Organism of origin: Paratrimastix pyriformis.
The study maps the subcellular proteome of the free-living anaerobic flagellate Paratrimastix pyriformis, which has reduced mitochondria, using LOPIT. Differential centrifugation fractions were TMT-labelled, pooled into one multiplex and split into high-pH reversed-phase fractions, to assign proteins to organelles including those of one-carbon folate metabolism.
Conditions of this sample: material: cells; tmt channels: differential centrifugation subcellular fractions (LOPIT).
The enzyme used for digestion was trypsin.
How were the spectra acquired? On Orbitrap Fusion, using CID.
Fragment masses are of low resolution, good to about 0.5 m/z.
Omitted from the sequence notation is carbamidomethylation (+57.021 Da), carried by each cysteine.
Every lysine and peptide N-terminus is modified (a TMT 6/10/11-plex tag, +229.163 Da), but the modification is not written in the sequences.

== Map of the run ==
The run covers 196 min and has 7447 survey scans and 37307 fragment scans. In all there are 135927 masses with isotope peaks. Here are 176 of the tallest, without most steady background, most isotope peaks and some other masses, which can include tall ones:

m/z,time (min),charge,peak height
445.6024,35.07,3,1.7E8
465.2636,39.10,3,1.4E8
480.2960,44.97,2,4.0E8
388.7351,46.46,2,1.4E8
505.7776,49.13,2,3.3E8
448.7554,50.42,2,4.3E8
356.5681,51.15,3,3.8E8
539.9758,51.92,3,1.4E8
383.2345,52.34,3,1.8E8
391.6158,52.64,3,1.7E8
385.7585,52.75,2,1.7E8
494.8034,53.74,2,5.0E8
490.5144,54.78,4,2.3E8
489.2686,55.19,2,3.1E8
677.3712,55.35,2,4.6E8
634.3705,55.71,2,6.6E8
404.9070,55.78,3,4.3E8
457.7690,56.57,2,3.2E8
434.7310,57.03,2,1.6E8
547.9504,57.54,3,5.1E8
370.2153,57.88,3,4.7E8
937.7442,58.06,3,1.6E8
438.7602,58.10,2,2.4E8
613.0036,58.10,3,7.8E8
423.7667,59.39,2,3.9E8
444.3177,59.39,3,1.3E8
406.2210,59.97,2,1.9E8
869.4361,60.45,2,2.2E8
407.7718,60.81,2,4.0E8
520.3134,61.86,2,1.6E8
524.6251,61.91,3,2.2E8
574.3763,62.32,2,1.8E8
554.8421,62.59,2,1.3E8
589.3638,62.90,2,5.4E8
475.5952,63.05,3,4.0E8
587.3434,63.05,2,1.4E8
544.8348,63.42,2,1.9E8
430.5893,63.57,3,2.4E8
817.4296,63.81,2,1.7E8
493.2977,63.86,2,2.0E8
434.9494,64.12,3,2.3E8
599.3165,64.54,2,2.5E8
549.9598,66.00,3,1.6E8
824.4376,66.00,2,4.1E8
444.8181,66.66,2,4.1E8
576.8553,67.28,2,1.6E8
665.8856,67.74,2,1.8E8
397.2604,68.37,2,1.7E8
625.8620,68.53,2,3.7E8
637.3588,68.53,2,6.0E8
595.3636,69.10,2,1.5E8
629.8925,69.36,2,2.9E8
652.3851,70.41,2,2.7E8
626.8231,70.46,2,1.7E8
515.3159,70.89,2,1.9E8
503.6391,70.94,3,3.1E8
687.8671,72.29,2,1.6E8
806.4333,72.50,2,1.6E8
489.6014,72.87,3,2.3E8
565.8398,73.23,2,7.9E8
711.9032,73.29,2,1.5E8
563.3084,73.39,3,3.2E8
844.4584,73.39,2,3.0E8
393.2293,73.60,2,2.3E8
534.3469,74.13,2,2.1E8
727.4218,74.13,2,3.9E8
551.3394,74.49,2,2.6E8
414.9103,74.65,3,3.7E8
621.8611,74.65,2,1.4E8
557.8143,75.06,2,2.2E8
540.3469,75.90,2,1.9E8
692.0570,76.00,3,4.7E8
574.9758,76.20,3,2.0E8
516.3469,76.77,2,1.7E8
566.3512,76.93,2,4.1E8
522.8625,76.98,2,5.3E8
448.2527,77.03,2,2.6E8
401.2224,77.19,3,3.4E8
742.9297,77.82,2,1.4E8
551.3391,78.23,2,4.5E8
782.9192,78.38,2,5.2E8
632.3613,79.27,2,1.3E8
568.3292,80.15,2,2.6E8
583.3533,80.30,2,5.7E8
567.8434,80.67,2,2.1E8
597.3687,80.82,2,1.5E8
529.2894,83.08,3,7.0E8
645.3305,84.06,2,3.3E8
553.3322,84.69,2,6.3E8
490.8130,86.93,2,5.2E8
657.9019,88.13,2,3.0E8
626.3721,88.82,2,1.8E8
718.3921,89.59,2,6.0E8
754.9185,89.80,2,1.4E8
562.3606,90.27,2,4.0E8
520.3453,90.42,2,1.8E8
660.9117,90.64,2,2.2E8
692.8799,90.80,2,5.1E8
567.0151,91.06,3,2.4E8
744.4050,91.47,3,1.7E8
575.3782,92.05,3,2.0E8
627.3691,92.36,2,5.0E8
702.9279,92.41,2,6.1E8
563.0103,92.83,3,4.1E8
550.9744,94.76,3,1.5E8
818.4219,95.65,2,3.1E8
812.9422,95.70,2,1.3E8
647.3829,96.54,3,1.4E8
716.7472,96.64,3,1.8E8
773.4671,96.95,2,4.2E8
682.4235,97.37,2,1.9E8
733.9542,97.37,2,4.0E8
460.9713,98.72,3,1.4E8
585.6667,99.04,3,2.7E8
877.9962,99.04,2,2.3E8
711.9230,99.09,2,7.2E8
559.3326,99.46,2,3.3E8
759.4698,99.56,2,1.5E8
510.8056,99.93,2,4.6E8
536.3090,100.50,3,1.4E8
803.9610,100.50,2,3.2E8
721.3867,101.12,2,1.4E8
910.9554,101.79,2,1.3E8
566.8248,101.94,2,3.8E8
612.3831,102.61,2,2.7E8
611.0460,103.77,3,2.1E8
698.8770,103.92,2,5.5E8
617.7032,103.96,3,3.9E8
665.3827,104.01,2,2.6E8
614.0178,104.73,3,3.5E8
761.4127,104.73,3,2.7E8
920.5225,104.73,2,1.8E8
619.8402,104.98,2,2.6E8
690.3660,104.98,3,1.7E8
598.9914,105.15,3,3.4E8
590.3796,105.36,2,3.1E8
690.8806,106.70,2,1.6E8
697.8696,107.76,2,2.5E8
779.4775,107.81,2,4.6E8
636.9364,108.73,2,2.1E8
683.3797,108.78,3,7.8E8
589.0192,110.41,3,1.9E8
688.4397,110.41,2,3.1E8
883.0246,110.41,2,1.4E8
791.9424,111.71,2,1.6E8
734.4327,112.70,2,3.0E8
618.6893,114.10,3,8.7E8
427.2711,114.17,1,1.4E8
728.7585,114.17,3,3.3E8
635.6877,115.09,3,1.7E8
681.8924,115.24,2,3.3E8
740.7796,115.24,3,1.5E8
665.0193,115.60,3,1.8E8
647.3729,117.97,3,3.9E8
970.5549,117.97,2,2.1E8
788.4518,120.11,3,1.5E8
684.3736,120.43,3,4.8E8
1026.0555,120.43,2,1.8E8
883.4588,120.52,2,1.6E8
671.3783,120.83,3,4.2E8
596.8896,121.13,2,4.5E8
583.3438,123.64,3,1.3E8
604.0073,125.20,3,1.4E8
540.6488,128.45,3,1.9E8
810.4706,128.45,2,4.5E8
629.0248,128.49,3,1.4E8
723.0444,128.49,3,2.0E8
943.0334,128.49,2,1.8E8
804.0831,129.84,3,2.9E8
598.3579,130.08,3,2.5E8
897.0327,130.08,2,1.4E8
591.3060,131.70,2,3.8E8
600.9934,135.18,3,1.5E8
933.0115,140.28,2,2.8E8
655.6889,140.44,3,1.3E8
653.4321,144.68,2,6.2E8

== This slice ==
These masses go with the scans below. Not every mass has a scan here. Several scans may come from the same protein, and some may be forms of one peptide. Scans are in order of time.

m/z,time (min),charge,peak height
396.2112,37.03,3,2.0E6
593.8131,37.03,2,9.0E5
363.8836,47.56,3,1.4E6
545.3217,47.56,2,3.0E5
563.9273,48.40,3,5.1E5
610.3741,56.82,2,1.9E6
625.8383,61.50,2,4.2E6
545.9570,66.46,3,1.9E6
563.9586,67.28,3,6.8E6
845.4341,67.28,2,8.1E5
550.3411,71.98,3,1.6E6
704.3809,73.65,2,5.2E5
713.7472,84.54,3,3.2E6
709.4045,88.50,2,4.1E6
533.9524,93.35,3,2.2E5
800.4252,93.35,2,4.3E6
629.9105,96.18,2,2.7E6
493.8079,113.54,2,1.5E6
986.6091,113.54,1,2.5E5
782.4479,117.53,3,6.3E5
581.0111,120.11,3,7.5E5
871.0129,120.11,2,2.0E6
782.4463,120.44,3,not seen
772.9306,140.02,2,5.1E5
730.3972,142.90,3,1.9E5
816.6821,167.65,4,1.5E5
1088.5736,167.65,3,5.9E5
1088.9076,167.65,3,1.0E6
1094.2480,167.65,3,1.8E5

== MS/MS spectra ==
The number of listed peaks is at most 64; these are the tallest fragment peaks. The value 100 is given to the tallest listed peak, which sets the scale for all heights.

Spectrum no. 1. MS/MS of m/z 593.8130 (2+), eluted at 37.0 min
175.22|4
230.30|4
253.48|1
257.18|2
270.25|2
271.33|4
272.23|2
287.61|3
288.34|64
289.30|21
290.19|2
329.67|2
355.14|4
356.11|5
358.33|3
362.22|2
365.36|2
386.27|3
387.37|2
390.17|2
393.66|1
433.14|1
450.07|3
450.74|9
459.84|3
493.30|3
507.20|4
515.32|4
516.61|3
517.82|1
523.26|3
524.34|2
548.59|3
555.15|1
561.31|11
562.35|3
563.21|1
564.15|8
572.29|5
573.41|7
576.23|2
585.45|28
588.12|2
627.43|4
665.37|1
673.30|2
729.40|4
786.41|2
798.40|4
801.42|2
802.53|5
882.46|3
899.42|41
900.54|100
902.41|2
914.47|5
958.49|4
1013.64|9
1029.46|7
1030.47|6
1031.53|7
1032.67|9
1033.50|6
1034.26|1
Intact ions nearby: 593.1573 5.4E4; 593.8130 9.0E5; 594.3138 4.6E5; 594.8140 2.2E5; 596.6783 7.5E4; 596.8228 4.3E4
Fragment matches: 175.22 (y1) | 288.34 (y2) | 900.54 (y7) | 523.26 (b3) | 899.42 (b6) | 271.33 (y2-NH3) | 358.33 (a2) | 524.34 (b3 isotope)
Shortlist:
1. GVHTCDLR | 95%
Protein: Uncharacterized protein (PAPYR_5712, A0ABQ8UGY1)

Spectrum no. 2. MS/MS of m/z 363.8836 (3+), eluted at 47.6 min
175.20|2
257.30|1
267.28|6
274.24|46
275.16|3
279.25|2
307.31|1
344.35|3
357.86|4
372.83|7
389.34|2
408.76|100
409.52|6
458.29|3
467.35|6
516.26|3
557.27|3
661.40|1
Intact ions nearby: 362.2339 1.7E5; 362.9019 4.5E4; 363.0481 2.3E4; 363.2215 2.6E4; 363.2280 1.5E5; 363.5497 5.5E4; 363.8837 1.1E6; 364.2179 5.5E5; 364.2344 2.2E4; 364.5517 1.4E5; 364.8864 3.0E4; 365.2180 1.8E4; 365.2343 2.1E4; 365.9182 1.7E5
Fragment matches: 175.20 (y1) | 274.24 (y2) | 557.27 (y5) | 267.28 (b2++) | 408.76 (b5++) | 458.29 (b6++) | 516.26 (b2-NH3)
Shortlist:
1. FRPADVR | 99%
Protein: Dynein outer arm light chain (PAPYR_3749, A0ABQ8ULG1)

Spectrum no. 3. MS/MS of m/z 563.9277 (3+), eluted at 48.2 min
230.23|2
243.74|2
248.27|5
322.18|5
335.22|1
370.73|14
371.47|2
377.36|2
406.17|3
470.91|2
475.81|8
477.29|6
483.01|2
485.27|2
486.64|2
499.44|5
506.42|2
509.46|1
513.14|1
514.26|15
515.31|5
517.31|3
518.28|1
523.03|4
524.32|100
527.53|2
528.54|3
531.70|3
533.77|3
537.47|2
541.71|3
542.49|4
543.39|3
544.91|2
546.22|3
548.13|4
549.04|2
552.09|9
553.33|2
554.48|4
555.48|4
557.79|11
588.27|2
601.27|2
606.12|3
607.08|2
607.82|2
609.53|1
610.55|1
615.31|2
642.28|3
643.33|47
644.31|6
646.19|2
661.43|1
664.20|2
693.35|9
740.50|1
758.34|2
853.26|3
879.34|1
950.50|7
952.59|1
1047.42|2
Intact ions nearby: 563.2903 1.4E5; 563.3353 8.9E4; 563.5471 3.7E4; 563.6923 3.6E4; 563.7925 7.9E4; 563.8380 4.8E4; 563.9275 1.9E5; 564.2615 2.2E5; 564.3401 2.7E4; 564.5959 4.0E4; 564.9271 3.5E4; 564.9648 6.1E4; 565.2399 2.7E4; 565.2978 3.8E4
Fragment matches: 406.17 (y3) | 477.29 (y4) | 606.12 (y5) | 693.35 (y6) | 853.26 (y7) | 950.50 (y8) | 475.81 (y8++) | 1047.42 (y9) | 524.32 (y9++) | 514.26 (b2) | 643.33 (b3) | 322.18 (b3++) | 370.73 (b4++) | 499.44 (b6++) | 557.79 (precursor-H2O+++) | 515.31 (b2 isotope) | 644.31 (b3 isotope)
Shortlist:
1. FHEPPCSEAACR | 99%
Protein: Ion-transporting P-type ATPase (PAPYR_2775, A0ABQ8UP26)

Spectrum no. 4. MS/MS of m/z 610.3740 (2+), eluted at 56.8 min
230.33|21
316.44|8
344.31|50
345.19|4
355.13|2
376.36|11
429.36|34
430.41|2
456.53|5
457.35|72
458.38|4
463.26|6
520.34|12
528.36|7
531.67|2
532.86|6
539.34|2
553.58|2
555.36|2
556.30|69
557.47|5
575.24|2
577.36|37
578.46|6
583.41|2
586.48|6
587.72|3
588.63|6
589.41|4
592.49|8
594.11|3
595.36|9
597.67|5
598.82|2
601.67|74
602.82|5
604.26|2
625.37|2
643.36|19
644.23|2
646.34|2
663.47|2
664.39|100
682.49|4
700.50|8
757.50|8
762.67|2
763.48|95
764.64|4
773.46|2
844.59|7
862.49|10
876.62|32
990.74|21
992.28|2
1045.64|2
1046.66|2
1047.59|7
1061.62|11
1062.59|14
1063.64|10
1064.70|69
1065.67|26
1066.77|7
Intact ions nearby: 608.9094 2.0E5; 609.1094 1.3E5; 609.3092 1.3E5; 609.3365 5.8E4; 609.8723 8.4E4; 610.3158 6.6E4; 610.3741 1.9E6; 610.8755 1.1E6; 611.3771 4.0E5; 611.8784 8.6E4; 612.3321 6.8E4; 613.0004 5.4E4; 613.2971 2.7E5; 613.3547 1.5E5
Fragment matches: 376.36 (y1) | 463.26 (y2) | 520.34 (y3) | 577.36 (y4) | 664.39 (y5) | 763.48 (y6) | 876.62 (y7) | 344.31 (b1) | 457.35 (b2) | 556.30 (b3) | 643.36 (b4) | 700.50 (b5) | 757.50 (b6) | 844.59 (b7) | 646.34 (y5-H2O) | 539.34 (b3-NH3) | 625.37 (b4-H2O) | 682.49 (b5-H2O) | 429.36 (a2) | 528.36 (a3) | 601.67 (precursor-H2O++) | 458.38 (b2 isotope) | 557.47 (b3 isotope) | 578.46 (y4 isotope) | 644.23 (b4 isotope) | 764.64 (y6 isotope)
Shortlist:
1. NIVSGGSK | 99%
Protein: DNA-directed RNA polymerase subunit (PAPYR_1390, A0ABQ8USU9)

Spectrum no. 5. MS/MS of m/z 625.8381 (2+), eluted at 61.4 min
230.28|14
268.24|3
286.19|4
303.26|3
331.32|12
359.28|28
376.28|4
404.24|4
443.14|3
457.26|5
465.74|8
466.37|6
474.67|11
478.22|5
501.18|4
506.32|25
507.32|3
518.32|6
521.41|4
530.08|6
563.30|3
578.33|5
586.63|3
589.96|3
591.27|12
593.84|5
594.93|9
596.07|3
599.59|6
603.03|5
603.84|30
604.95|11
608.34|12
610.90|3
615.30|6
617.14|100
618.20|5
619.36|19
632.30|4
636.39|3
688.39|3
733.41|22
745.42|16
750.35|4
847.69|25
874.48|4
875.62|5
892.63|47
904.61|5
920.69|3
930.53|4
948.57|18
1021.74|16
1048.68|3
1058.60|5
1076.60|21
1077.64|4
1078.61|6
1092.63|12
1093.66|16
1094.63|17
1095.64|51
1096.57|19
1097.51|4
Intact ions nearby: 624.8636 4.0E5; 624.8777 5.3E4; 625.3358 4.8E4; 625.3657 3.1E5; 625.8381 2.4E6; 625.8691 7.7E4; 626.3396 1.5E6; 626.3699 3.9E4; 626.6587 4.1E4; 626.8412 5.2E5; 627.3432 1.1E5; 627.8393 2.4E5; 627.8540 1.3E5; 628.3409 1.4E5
Fragment matches: 303.26 (y2) | 404.24 (y3) | 518.32 (y4) | 632.30 (y5) | 745.42 (y6) | 892.63 (y7) | 359.28 (b1) | 506.32 (b2) | 619.36 (b3) | 733.41 (b4) | 948.57 (b6) | 1076.60 (b7) | 286.19 (y2-NH3) | 501.18 (y4-NH3) | 615.30 (y5-NH3) | 874.48 (y7-H2O) | 930.53 (b6-H2O) | 1058.60 (b7-H2O) | 331.32 (a1) | 591.27 (a3) | 617.14 (precursor-H2O++) | 507.32 (b2 isotope) | 1077.64 (b7 isotope)
Shortlist:
1. EFLNNTQR | 99%
Protein: DNA-directed RNA polymerase subunit (PAPYR_1390, A0ABQ8USU9)

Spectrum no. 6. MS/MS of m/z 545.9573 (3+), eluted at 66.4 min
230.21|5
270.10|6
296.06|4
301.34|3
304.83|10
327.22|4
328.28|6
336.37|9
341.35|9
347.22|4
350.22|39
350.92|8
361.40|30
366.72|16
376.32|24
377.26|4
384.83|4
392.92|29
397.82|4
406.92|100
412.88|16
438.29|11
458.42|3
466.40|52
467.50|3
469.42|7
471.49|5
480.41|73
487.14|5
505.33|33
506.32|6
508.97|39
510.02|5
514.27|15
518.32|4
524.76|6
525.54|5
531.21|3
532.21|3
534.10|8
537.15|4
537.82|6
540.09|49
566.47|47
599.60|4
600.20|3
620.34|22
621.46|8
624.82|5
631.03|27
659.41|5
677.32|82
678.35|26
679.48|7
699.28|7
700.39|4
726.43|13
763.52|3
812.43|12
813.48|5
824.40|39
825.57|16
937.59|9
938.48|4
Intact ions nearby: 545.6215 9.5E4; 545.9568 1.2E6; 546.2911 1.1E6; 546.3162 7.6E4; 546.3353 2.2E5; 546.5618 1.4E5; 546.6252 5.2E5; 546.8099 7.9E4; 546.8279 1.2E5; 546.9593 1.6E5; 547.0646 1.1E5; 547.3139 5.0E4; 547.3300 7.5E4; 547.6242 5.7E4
Fragment matches: 376.32 (y1) | 505.33 (y2) | 620.34 (y3) | 677.32 (y4) | 824.40 (y5) | 412.88 (y5++) | 937.59 (y6) | 469.42 (y6++) | 301.34 (b1) | 438.29 (b2) | 699.28 (b4) | 350.22 (b4++) | 812.43 (b5) | 406.92 (b5++) | 480.41 (b6++) | 508.97 (b7++) | 566.47 (b8++) | 631.03 (b9++) | 341.35 (b4-H2O++) | 540.09 (precursor-H2O+++) | 377.26 (y1 isotope) | 506.32 (y2 isotope) | 621.46 (y3 isotope) | 678.35 (y4 isotope) | 700.39 (b4 isotope) | 813.48 (b5 isotope) | 825.57 (y5 isotope) | 938.48 (y6 isotope)
Shortlist:
1. AHTCLFGDEK | 99%
Protein: Uncharacterized protein (PAPYR_5712, A0ABQ8UGY1)

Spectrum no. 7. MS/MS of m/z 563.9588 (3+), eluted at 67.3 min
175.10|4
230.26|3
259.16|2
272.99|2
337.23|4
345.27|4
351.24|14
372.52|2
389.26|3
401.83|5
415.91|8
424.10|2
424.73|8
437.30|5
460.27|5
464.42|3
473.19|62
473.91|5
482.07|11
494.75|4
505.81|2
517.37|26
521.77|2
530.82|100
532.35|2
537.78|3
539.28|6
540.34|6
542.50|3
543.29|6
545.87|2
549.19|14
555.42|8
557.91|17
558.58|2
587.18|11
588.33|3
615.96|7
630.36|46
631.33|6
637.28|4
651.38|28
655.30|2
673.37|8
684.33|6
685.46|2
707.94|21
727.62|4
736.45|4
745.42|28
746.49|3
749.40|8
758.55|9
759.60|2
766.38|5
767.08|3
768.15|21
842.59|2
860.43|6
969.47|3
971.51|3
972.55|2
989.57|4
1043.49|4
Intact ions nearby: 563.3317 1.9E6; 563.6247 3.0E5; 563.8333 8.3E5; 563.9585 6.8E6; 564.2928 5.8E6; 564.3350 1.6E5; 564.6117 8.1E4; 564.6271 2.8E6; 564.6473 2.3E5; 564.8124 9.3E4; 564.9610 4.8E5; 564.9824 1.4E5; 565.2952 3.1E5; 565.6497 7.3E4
Fragment matches: 175.10 (y1) | 389.26 (y3) | 460.27 (y4) | 517.37 (y5) | 630.36 (y6) | 745.42 (y7) | 860.43 (y8) | 989.57 (y9) | 345.27 (b1) | 351.24 (b4++) | 415.91 (b5++) | 530.82 (b7++) | 587.18 (b8++) | 615.96 (b9++) | 651.38 (b10++) | 707.94 (b11++) | 758.55 (b12++) | 555.42 (b3-NH3) | 684.33 (b4-NH3) | 749.40 (b12-H2O++) | 473.19 (b6++ or a2) | 673.37 (y12++ or a4) | 557.91 (precursor-H2O+++) | 631.33 (y6 isotope) | 685.46 (b4-NH3 isotope) | 746.49 (y7 isotope)
Shortlist:
1. DRAEEDDLGALTR | 99%
Protein: U3 small nucleolar RNA-associated protein 15 (PAPYR_1865, A0ABQ8UVH2)

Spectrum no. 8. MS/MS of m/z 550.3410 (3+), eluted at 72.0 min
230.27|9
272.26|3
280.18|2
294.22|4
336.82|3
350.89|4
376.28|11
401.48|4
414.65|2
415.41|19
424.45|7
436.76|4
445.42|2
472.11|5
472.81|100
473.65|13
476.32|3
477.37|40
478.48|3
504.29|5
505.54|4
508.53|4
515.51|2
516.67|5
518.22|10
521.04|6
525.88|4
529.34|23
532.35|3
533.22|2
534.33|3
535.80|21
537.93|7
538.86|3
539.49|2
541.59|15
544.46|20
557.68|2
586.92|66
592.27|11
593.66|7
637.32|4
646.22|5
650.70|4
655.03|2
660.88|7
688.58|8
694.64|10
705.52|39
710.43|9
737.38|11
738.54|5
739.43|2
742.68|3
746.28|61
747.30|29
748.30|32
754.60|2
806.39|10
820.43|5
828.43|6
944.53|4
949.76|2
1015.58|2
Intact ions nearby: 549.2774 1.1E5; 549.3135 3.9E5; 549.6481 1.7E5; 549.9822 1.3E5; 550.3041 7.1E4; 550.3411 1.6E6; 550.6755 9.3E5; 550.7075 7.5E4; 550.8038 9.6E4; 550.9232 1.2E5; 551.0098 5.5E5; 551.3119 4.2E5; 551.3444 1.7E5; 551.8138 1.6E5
Fragment matches: 376.28 (y1) | 477.37 (y2) | 592.27 (y3) | 705.52 (y4) | 820.43 (y5) | 415.41 (b3++) | 944.53 (b4) | 472.81 (b4++) | 529.34 (b5++) | 586.92 (b6++) | 544.46 (precursor-H2O+++) | 478.48 (y2 isotope)
Shortlist:
1. KLEDIDTK | 99%
Protein: Dynein regulatory complex protein 10 (PAPYR_11157, A0ABQ8U687)

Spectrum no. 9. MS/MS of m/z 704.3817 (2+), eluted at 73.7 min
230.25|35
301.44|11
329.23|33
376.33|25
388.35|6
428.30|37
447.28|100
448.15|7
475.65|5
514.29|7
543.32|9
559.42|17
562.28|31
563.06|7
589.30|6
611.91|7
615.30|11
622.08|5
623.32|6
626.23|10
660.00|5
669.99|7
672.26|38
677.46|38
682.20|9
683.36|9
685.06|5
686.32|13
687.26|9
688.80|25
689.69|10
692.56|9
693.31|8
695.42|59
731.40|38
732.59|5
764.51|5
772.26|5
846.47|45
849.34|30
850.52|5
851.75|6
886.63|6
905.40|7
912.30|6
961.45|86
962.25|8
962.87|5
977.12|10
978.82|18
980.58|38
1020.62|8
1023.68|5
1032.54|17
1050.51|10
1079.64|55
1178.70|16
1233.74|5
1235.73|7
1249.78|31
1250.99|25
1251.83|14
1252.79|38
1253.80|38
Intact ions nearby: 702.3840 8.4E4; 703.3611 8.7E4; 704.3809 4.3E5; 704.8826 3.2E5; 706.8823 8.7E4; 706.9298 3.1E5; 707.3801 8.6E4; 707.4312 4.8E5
Fragment matches: 376.33 (y1) | 447.28 (y2) | 562.28 (y3) | 677.46 (y4) | 849.34 (y6) | 980.58 (y7) | 1079.64 (y8) | 329.23 (b1) | 428.30 (b2) | 559.42 (b3) | 731.40 (b5) | 846.47 (b6) | 961.45 (b7) | 1032.54 (b8) | 695.42 (precursor-H2O++) | 448.15 (y2 isotope) | 732.59 (b5 isotope) | 850.52 (y6 isotope) | 962.25 (b7 isotope)
Shortlist:
1. VVMGDDDAK | 99%
Protein: Uncharacterized protein (PAPYR_5712, A0ABQ8UGY1)

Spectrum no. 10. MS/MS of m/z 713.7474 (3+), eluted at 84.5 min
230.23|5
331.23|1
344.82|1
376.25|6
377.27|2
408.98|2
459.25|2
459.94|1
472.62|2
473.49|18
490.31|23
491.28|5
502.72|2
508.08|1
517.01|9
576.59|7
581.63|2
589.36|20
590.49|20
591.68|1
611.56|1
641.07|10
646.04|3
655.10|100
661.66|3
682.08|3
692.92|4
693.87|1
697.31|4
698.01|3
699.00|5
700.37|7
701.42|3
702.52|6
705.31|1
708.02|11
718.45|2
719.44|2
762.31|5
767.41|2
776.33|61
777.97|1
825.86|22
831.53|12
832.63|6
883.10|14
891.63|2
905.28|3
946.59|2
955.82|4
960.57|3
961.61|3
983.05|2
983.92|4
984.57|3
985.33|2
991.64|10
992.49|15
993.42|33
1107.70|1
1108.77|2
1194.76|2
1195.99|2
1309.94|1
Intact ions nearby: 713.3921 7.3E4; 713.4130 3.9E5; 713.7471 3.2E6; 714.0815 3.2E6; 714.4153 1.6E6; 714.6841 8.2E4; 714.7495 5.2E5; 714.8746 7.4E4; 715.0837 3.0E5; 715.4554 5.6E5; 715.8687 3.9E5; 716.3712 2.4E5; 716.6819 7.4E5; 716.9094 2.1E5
Fragment matches: 376.25 (y1) | 490.31 (y2) | 589.36 (y3) | 831.53 (y5) | 960.57 (y6) | 1107.70 (y7) | 1194.76 (y8) | 905.28 (y11++) | 331.23 (b1) | 408.98 (b3++) | 473.49 (b4++) | 517.01 (b5++) | 590.49 (b6++) | 655.10 (b7++) | 776.33 (b9++) | 825.86 (b10++) | 700.37 (y4-H2O) | 646.04 (b7-H2O++) | 702.52 (b8-H2O++) | 708.02 (precursor-H2O+++) | 377.27 (y1 isotope) | 491.28 (y2 isotope) | 832.63 (y5 isotope)
Shortlist:
1. TKQESFEIEVNK | 99%
Protein: DNA-directed RNA polymerase subunit (PAPYR_1390, A0ABQ8USU9)

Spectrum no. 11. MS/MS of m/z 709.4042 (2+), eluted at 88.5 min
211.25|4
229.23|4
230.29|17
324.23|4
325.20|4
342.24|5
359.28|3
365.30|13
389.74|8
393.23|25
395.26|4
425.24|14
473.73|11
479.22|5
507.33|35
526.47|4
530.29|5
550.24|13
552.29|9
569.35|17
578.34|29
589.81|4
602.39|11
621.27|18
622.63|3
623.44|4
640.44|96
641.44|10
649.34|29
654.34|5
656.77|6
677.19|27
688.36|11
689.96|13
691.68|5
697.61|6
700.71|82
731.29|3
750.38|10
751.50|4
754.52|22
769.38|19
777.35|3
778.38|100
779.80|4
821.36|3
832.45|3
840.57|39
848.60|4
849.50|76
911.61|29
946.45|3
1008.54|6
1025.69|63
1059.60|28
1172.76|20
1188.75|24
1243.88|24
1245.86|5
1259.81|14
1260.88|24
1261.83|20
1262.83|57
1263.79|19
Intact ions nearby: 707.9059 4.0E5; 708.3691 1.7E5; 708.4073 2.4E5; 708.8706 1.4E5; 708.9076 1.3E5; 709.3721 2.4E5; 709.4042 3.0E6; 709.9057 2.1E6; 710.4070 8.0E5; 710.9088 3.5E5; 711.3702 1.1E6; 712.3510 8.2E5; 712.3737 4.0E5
Fragment matches: 359.28 (y3) | 569.35 (y5) | 640.44 (y6) | 769.38 (y7) | 840.57 (y8) | 911.61 (y9) | 1025.69 (y10) | 393.23 (b1) | 507.33 (b2) | 578.34 (b3) | 649.34 (b4) | 778.38 (b5) | 849.50 (b6) | 946.45 (b7) | 1059.60 (b8) | 1172.76 (b9) | 229.23 (y2-NH3) | 342.24 (y3-NH3) | 552.29 (y5-NH3) | 623.44 (y6-NH3) | 1008.54 (y10-NH3) | 832.45 (b6-NH3) | 365.30 (a1) | 479.22 (a2) | 550.24 (a3) | 750.38 (a5) | 700.71 (precursor-H2O++) | 641.44 (y6 isotope)
Shortlist:
1. YNAAEAPLLAR | 99%
Protein: Dynein outer arm light chain (PAPYR_3749, A0ABQ8ULG1)

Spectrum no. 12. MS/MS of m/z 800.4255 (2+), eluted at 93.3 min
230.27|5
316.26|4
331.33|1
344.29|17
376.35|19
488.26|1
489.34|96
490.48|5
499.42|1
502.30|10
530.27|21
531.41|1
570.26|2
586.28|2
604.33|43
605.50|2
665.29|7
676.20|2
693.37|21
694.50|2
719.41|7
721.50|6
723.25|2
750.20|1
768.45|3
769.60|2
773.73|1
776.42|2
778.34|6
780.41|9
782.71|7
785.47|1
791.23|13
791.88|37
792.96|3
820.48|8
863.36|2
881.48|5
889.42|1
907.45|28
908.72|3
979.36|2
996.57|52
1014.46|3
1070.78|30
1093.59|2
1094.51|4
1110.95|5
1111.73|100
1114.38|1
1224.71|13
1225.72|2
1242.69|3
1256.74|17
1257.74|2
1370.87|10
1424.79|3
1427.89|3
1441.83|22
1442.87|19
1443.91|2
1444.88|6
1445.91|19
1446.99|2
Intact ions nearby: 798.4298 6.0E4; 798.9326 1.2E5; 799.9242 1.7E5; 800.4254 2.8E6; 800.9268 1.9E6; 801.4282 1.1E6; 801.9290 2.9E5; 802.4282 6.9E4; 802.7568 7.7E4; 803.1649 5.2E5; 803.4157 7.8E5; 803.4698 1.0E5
Fragment matches: 376.35 (y1) | 489.34 (y2) | 604.33 (y3) | 719.41 (y4) | 820.48 (y5) | 907.45 (y6) | 1070.78 (y7) | 1256.74 (y8) | 344.29 (b1) | 530.27 (b2) | 693.37 (b3) | 780.41 (b4) | 881.48 (b5) | 996.57 (b6) | 1111.73 (b7) | 1224.71 (b8) | 863.36 (b5-H2O) | 979.36 (b6-NH3) | 1093.59 (b7-H2O) | 1094.51 (b7-NH3) | 316.26 (a1) | 502.30 (a2) | 665.29 (a3) | 791.88 (precursor-H2O++) | 490.48 (y2 isotope) | 531.41 (b2 isotope) | 605.50 (y3 isotope) | 694.50 (b3 isotope) | 1225.72 (b8 isotope) | 1257.74 (y8 isotope)
Shortlist:
1. NWYSTDDIK | 99%
Protein: Peptidase M10 metallopeptidase domain-containing protein (PAPYR_5, A0ABQ8UW57)

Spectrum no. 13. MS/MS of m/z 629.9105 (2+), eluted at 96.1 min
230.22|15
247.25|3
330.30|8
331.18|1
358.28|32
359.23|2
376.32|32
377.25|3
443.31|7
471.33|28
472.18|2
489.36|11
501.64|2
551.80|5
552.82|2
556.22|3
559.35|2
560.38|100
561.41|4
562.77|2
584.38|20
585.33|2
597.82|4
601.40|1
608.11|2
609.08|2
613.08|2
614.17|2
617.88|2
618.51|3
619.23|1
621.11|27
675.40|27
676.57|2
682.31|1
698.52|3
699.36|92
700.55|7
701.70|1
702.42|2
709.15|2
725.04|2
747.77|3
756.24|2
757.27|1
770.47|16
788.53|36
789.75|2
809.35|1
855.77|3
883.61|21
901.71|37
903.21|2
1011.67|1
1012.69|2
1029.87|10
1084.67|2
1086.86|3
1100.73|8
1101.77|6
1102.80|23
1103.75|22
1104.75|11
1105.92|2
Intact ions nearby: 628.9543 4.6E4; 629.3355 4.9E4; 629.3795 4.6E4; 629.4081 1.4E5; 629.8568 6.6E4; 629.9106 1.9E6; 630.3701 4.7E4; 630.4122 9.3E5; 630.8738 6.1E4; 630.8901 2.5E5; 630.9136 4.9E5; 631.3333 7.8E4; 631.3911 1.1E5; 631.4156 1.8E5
Fragment matches: 376.32 (y1) | 489.36 (y2) | 560.38 (y3) | 675.40 (y4) | 788.53 (y5) | 901.71 (y6) | 358.28 (b1) | 471.33 (b2) | 584.38 (b3) | 699.36 (b4) | 770.47 (b5) | 330.30 (a1) | 443.31 (a2) | 883.61 (b6 or y6-H2O) | 621.11 (precursor-H2O++) | 377.25 (y1 isotope) | 472.18 (b2 isotope) | 561.41 (y3 isotope) | 585.33 (b3 isotope) | 676.57 (y4 isotope) | 700.55 (b4 isotope)
Shortlist:
1. QIIDAIK | 99%
Protein: DNA sliding clamp PCNA (PAPYR_8412, A0ABQ8UAP4)

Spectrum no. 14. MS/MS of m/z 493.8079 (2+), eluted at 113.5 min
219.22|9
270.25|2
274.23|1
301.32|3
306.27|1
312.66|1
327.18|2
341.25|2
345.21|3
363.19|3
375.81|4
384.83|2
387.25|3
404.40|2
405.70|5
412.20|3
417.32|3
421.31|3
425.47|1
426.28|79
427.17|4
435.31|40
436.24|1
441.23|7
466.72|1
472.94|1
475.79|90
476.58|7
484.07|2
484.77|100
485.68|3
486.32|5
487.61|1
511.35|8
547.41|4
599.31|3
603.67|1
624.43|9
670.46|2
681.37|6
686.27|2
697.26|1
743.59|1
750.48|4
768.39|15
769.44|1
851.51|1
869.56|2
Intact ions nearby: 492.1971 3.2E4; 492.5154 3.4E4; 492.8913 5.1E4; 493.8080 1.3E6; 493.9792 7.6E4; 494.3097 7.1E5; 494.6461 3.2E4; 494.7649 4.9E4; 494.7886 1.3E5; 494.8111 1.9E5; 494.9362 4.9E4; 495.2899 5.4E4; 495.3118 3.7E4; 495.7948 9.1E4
Fragment matches: 219.22 (y2) | 363.19 (y4) | 301.32 (b1) | 511.35 (b3) | 624.43 (b4) | 681.37 (b5) | 768.39 (b6) | 345.21 (y4-H2O) | 750.48 (b6-H2O) | 484.77 (precursor-H2O++) | 769.44 (b6 isotope)
Shortlist:
1. APLLGSTV | 99%
Protein: Ion-transporting P-type ATPase (PAPYR_2775, A0ABQ8UP26)

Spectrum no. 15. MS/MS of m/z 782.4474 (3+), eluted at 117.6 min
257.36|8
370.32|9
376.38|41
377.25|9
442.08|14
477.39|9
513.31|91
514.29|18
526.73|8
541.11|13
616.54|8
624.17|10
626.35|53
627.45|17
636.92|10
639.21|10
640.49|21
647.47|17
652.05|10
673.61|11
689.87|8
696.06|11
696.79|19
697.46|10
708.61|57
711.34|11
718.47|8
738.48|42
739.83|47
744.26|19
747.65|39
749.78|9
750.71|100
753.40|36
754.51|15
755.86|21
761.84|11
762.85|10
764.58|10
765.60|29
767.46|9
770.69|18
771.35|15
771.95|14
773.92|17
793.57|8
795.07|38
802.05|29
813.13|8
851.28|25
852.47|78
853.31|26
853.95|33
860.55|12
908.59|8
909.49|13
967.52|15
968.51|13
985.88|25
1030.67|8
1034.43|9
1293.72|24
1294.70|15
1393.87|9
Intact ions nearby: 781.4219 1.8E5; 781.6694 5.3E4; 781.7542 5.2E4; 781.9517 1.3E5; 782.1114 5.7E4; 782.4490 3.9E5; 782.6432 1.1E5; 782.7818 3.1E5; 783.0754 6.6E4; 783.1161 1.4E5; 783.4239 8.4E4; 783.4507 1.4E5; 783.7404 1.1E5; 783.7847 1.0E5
Fragment matches: none made
Shortlist: none found

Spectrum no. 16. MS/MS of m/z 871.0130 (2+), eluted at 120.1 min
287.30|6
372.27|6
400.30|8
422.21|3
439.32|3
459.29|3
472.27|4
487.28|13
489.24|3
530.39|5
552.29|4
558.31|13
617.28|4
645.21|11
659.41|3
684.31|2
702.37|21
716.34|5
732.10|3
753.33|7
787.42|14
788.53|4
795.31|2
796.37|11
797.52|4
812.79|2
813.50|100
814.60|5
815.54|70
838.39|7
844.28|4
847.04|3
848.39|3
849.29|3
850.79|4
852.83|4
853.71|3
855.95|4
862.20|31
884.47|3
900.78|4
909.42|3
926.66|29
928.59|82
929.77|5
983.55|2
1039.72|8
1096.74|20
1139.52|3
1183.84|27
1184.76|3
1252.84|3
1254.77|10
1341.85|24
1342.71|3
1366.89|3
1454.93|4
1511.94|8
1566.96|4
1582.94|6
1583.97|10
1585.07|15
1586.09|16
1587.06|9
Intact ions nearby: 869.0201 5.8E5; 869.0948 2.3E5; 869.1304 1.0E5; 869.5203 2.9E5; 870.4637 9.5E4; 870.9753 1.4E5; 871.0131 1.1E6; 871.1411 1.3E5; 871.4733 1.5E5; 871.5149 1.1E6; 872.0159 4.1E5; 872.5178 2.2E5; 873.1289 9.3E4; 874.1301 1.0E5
Fragment matches: 489.24 (y4) | 659.41 (y6) | 716.34 (y7) | 813.50 (y8) | 926.66 (y9) | 1039.72 (y10) | 1096.74 (y11) | 1183.84 (y12) | 1254.77 (y13) | 1341.85 (y14) | 1454.93 (y15) | 287.30 (b1) | 400.30 (b2) | 487.28 (b3) | 558.31 (b4) | 702.37 (b6) | 815.54 (b7) | 928.59 (b8) | 1252.84 (b12) | 1366.89 (b13) | 1566.96 (b15) | 472.27 (y4-NH3) | 372.27 (a2) | 459.29 (a3) | 530.39 (a4) | 787.42 (a7) | 862.20 (precursor-H2O++) | 814.60 (y8 isotope) | 929.77 (b8 isotope) | 1184.76 (y12 isotope) | 1342.71 (y14 isotope)
Shortlist:
1. GLSASGIIPGGLNISR | 99%
Protein: L-serine ammonia-lyase (PAPYR_5807, A0ABQ8UM42)

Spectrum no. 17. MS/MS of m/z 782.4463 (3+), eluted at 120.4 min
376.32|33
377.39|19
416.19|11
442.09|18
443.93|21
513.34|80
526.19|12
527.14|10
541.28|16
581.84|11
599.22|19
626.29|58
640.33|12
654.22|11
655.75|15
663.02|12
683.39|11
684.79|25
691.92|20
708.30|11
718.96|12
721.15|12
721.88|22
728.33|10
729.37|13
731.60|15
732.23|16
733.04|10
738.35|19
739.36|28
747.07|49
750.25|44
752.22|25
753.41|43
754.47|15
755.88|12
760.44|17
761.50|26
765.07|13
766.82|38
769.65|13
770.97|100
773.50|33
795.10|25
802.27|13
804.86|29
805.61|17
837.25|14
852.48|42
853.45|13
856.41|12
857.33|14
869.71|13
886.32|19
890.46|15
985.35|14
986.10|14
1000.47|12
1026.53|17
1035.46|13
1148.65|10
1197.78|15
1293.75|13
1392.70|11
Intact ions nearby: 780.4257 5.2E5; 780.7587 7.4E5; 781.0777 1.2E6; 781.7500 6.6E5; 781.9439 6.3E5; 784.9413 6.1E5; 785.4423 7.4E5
Fragment matches: 626.29 (y5) | 739.36 (y6) | 1392.70 (y12) | 747.07 (y13++) | 654.22 (b4) | 852.48 (b6) | 1035.46 (b17++) | 853.45 (b6 isotope)
Shortlist:
1. LPLTTPTPTSDPRLRGHTR | 30%
2. other | 70%
Protein: Uncharacterized protein (PAPYR_10884, A0ABQ8U6U7), if the peptide is right

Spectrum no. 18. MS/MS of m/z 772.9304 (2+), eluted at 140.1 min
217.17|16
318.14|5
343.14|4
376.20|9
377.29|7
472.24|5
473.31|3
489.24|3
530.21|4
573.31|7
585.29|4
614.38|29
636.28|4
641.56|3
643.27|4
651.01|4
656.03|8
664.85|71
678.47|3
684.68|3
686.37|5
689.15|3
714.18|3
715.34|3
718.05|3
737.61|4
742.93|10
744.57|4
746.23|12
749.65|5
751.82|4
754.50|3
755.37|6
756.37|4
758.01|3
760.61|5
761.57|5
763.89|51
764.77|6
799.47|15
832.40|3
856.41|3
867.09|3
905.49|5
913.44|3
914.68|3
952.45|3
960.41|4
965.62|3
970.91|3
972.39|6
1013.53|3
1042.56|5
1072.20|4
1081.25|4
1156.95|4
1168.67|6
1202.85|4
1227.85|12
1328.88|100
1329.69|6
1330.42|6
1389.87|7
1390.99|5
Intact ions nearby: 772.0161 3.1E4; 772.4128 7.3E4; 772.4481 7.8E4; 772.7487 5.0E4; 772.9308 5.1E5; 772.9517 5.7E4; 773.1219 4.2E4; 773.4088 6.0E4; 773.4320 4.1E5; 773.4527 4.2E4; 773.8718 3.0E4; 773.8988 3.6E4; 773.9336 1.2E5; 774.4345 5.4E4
Fragment matches: 217.17 (y2) | 318.14 (y3) | 746.23 (y7) | 972.39 (y9) | 1168.67 (y11) | 573.31 (b3) | 686.37 (b4) | 799.47 (b5) | 913.44 (b6) | 1042.56 (b7) | 1227.85 (b9) | 1328.88 (b10) | 614.38 (y6-H2O) | 763.89 (precursor-H2O++) | 1329.69 (b10 isotope)
Shortlist:
1. FPVLINENATPT | 99%
Protein: U3 small nucleolar RNA-associated protein 15 (PAPYR_1865, A0ABQ8UVH2)

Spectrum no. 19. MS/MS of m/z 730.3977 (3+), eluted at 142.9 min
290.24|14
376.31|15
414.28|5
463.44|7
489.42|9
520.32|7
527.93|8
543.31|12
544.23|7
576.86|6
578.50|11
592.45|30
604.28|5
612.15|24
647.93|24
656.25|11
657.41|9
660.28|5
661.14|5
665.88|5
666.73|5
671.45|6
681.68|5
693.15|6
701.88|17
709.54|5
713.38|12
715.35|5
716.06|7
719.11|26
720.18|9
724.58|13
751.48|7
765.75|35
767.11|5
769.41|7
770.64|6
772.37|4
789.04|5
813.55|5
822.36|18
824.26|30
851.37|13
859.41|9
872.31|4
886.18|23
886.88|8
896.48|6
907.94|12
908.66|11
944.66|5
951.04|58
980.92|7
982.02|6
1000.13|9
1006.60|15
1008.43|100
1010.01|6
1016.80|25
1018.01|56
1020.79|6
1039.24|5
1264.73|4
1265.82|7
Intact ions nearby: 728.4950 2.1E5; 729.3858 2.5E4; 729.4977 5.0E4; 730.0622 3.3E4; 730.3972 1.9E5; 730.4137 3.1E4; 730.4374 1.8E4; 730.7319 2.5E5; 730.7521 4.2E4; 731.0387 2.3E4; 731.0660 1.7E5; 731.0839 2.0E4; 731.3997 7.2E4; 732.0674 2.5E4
Fragment matches: 290.24 (y2) | 660.28 (y5) | 859.41 (y7) | 1006.60 (y8) | 1264.73 (y10) | 824.26 (y13++) | 414.28 (b2) | 543.31 (b3) | 656.25 (b4) | 769.41 (b5) | 463.44 (b6++) | 527.93 (b7++) | 592.45 (b8++) | 665.88 (b9++) | 765.75 (b11++) | 822.36 (b12++) | 886.18 (b13++) | 1008.43 (b15++) | 751.48 (b5-H2O) | 908.66 (b6-NH3) | 701.88 (b10++ or y11-H2O++) | 724.58 (precursor-H2O+++)
Shortlist:
1. ALEILREEFAQLQEDR | 99%
Protein: DNA-directed RNA polymerase subunit (PAPYR_1390, A0ABQ8USU9)

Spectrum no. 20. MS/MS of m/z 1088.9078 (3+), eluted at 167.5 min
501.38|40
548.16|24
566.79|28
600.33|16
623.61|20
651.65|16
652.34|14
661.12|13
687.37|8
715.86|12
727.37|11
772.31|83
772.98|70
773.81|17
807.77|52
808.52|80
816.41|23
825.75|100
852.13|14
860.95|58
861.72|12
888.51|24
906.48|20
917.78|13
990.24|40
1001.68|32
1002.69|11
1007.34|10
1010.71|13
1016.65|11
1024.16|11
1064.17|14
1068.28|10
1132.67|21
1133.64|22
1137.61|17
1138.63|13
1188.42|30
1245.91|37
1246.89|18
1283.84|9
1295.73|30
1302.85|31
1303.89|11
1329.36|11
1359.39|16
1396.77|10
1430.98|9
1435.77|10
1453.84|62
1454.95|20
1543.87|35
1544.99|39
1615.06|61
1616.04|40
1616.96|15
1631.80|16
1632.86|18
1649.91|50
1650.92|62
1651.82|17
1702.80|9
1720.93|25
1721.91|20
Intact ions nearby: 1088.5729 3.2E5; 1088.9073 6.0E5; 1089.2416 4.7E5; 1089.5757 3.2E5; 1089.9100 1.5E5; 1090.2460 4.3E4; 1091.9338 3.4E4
Fragment matches: 548.16 (y4) | 1137.61 (y9) | 1295.73 (y11) | 1396.77 (y12) | 1453.84 (y13) | 727.37 (y13++) | 1649.91 (y15) | 825.75 (y15++) | 1720.93 (y16) | 860.95 (y16++) | 917.78 (y17++) | 1188.42 (y22++) | 501.38 (b3) | 600.33 (b4) | 687.37 (b5) | 888.51 (b7) | 1001.68 (b8) | 1132.67 (b9) | 1302.85 (b11) | 1430.98 (b12) | 1543.87 (b13) | 1615.06 (b14) | 807.77 (b14++) | 906.48 (b16++) | 1064.17 (b20++) | 1435.77 (y13-H2O) | 852.13 (y16-H2O++) | 1002.69 (b8 isotope) | 1138.63 (y9 isotope) | 1303.89 (b11 isotope) | 1454.95 (y13 isotope) | 1616.04 (b14 isotope) | 1650.92 (y15 isotope) | 1721.91 (y16 isotope)
Shortlist:
1. LTGVSSNIMLGQIAPVGTGTFDTLLDEER as its M+1 isotope | 99%
Protein: DNA-directed RNA polymerase subunit (PAPYR_1390, A0ABQ8USU9)

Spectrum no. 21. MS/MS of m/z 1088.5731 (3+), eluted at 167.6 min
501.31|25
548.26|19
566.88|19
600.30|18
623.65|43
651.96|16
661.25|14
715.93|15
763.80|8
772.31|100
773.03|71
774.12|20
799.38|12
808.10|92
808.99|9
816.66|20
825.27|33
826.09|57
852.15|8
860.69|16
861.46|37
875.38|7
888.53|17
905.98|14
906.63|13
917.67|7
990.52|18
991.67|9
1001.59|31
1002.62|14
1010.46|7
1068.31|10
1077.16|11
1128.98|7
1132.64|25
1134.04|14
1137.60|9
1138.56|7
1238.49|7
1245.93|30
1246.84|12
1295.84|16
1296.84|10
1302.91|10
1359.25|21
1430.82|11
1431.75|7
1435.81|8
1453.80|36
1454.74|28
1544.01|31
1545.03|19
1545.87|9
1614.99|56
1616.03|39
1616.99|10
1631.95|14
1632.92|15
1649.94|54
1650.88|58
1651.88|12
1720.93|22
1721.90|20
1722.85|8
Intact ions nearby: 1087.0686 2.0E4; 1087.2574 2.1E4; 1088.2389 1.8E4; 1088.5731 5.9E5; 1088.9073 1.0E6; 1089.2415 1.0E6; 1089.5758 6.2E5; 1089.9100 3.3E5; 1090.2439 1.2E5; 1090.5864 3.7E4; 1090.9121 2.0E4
Fragment matches: 548.26 (y4) | 661.25 (y5) | 875.38 (y7) | 990.52 (y8) | 1137.60 (y9) | 1238.49 (y10) | 1295.84 (y11) | 1453.80 (y13) | 1649.94 (y15) | 825.27 (y15++) | 1720.93 (y16) | 917.67 (y17++) | 1010.46 (y19++) | 501.31 (b3) | 600.30 (b4) | 888.53 (b7) | 1001.59 (b8) | 1132.64 (b9) | 1430.82 (b12) | 1544.01 (b13) | 1614.99 (b14) | 808.10 (b14++) | 905.98 (b16++) | 1435.81 (y13-H2O) | 816.66 (y15-H2O++) | 852.15 (y16-H2O++) | 1128.98 (b21-H2O++) | 991.67 (y8 isotope) | 1002.62 (b8 isotope) | 1138.56 (y9 isotope) | 1296.84 (y11 isotope) | 1431.75 (b12 isotope) | 1454.74 (y13 isotope) | 1545.03 (b13 isotope) | 1616.03 (b14 isotope) | 1650.88 (y15 isotope) | 1721.90 (y16 isotope)
Shortlist:
1. LTGVSSNIMLGQIAPVGTGTFDTLLDEER | 99%
Protein: DNA-directed RNA polymerase subunit (PAPYR_1390, A0ABQ8USU9)

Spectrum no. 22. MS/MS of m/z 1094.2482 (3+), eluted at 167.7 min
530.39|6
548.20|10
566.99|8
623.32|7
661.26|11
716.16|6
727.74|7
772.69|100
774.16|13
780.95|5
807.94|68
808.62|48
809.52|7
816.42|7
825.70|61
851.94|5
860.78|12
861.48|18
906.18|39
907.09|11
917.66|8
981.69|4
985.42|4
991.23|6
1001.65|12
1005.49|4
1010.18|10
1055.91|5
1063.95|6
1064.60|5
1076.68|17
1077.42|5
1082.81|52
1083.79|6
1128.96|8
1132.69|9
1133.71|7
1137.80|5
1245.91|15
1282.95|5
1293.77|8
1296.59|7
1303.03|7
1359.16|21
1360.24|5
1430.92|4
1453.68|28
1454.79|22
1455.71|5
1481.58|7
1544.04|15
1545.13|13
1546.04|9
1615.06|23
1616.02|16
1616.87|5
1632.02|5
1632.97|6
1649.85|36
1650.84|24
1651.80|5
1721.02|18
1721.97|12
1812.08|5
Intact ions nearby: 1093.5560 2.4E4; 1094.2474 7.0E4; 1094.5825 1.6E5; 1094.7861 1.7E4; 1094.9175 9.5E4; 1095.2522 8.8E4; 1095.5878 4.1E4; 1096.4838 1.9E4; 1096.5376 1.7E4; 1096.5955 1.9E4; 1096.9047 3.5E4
Fragment matches: 548.20 (y4) | 661.26 (y5) | 1453.68 (y13) | 1649.85 (y15) | 825.70 (y15++) | 1721.02 (y16) | 860.78 (y16++) | 917.66 (y17++) | 981.69 (y18++) | 1010.18 (y19++) | 1001.65 (b8) | 851.94 (y16-H2O++) | 774.16 (y6 or b6) | 1454.79 (y13 isotope) | 1650.84 (y15 isotope) | 1721.97 (y16 isotope)
Shortlist:
1. LTGVSSNIM(ox)LGQIAPVGTGTFDTLLDEER as its M+1 isotope | 45%
2. LTGVSSN(deam)IM(ox)LGQIAPVGTGTFDTLLDEER | 15%
3. LTGVSSNIM(ox)LGQ(deam)IAPVGTGTFDTLLDEER | 15%
4. other | 25%
Protein: DNA-directed RNA polymerase subunit (PAPYR_1390, A0ABQ8USU9), if the peptide is right

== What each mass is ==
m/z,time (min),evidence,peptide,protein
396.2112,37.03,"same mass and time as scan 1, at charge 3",GVHTCDLR,Uncharacterized protein (A0ABQ8UGY1)
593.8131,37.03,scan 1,GVHTCDLR,Uncharacterized protein (A0ABQ8UGY1)
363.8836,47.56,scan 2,FRPADVR,Dynein outer arm light chain (A0ABQ8ULG1)
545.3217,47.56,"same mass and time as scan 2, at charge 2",FRPADVR,Dynein outer arm light chain (A0ABQ8ULG1)
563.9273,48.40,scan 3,FHEPPCSEAACR,Ion-transporting P-type ATPase (A0ABQ8UP26)
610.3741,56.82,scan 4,NIVSGGSK,DNA-directed RNA polymerase subunit (A0ABQ8USU9)
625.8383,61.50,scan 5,EFLNNTQR,DNA-directed RNA polymerase subunit (A0ABQ8USU9)
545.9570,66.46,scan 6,AHTCLFGDEK,Uncharacterized protein (A0ABQ8UGY1)
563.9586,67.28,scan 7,DRAEEDDLGALTR,U3 small nucleolar RNA-associated protein 15 (A0ABQ8UVH2)
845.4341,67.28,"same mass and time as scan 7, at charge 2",DRAEEDDLGALTR,U3 small nucleolar RNA-associated protein 15 (A0ABQ8UVH2)
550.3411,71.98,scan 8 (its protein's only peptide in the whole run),KLEDIDTK,Dynein regulatory complex protein 10 (A0ABQ8U687) (rests on one peptide)
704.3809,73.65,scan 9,VVMGDDDAK,Uncharacterized protein (A0ABQ8UGY1)
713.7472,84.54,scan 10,TKQESFEIEVNK,DNA-directed RNA polymerase subunit (A0ABQ8USU9)
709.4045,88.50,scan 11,YNAAEAPLLAR,Dynein outer arm light chain (A0ABQ8ULG1)
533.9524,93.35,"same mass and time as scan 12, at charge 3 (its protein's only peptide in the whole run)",NWYSTDDIK,Peptidase M10 metallopeptidase domain-containing protein (A0ABQ8UW57) (rests on one peptide)
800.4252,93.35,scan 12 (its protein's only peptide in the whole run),NWYSTDDIK,Peptidase M10 metallopeptidase domain-containing protein (A0ABQ8UW57) (rests on one peptide)
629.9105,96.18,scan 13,QIIDAIK,DNA sliding clamp PCNA (A0ABQ8UAP4)
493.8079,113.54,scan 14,APLLGSTV,Ion-transporting P-type ATPase (A0ABQ8UP26)
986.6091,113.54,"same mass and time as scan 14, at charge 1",APLLGSTV,Ion-transporting P-type ATPase (A0ABQ8UP26)
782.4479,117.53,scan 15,unknown,-
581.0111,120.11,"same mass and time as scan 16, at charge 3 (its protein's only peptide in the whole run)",GLSASGIIPGGLNISR,L-serine ammonia-lyase (A0ABQ8UM42) (rests on one peptide)
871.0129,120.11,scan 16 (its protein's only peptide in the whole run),GLSASGIIPGGLNISR,L-serine ammonia-lyase (A0ABQ8UM42) (rests on one peptide)
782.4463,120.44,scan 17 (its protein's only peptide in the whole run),LPLTTPTPTSDPRLRGHTR (only a guess),"Uncharacterized protein (A0ABQ8U6U7), if the peptide is right (rests on one peptide)"
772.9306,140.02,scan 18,FPVLINENATPT,U3 small nucleolar RNA-associated protein 15 (A0ABQ8UVH2)
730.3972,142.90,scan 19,ALEILREEFAQLQEDR,DNA-directed RNA polymerase subunit (A0ABQ8USU9)
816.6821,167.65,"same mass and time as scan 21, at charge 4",LTGVSSNIMLGQIAPVGTGTFDTLLDEER,DNA-directed RNA polymerase subunit (A0ABQ8USU9)
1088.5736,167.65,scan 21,LTGVSSNIMLGQIAPVGTGTFDTLLDEER,DNA-directed RNA polymerase subunit (A0ABQ8USU9)
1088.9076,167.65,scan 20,LTGVSSNIMLGQIAPVGTGTFDTLLDEER as its M+1 isotope,DNA-directed RNA polymerase subunit (A0ABQ8USU9)
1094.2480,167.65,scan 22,LTGVSSNIM(ox)LGQIAPVGTGTFDTLLDEER as its M+1 isotope (only a guess),"DNA-directed RNA polymerase subunit (A0ABQ8USU9), if the peptide is right"

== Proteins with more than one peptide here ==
- Scans 1, 6 and 9: 3 peptides of Uncharacterized protein (PAPYR_5712, A0ABQ8UGY1). These scans cover residues 258-265, 369-377 and 383-392 of its 467 residues.
- Scans 2 and 11: 2 peptides of Dynein outer arm light chain (PAPYR_3749, A0ABQ8ULG1). These scans cover residues 26-32 and 48-58 of its 168 residues.
- Scans 3 and 14: 2 peptides of Ion-transporting P-type ATPase (PAPYR_2775, A0ABQ8UP26). These scans cover residues 185-196 and 1397-1404 of its 1404 residues.
- Scans 4, 5, 10, 19, 20 and 21: 5 peptides of DNA-directed RNA polymerase subunit (PAPYR_1390, A0ABQ8USU9). These scans cover residues 667-674, 732-743, 768-775, 960-975 and 1452-1480 of its 1816 residues. Scan 22 may belong here too.
- Scans 7 and 18: 2 peptides of U3 small nucleolar RNA-associated protein 15 (PAPYR_1865, A0ABQ8UVH2). These scans cover residues 65-76 and 367-379 of its 606 residues.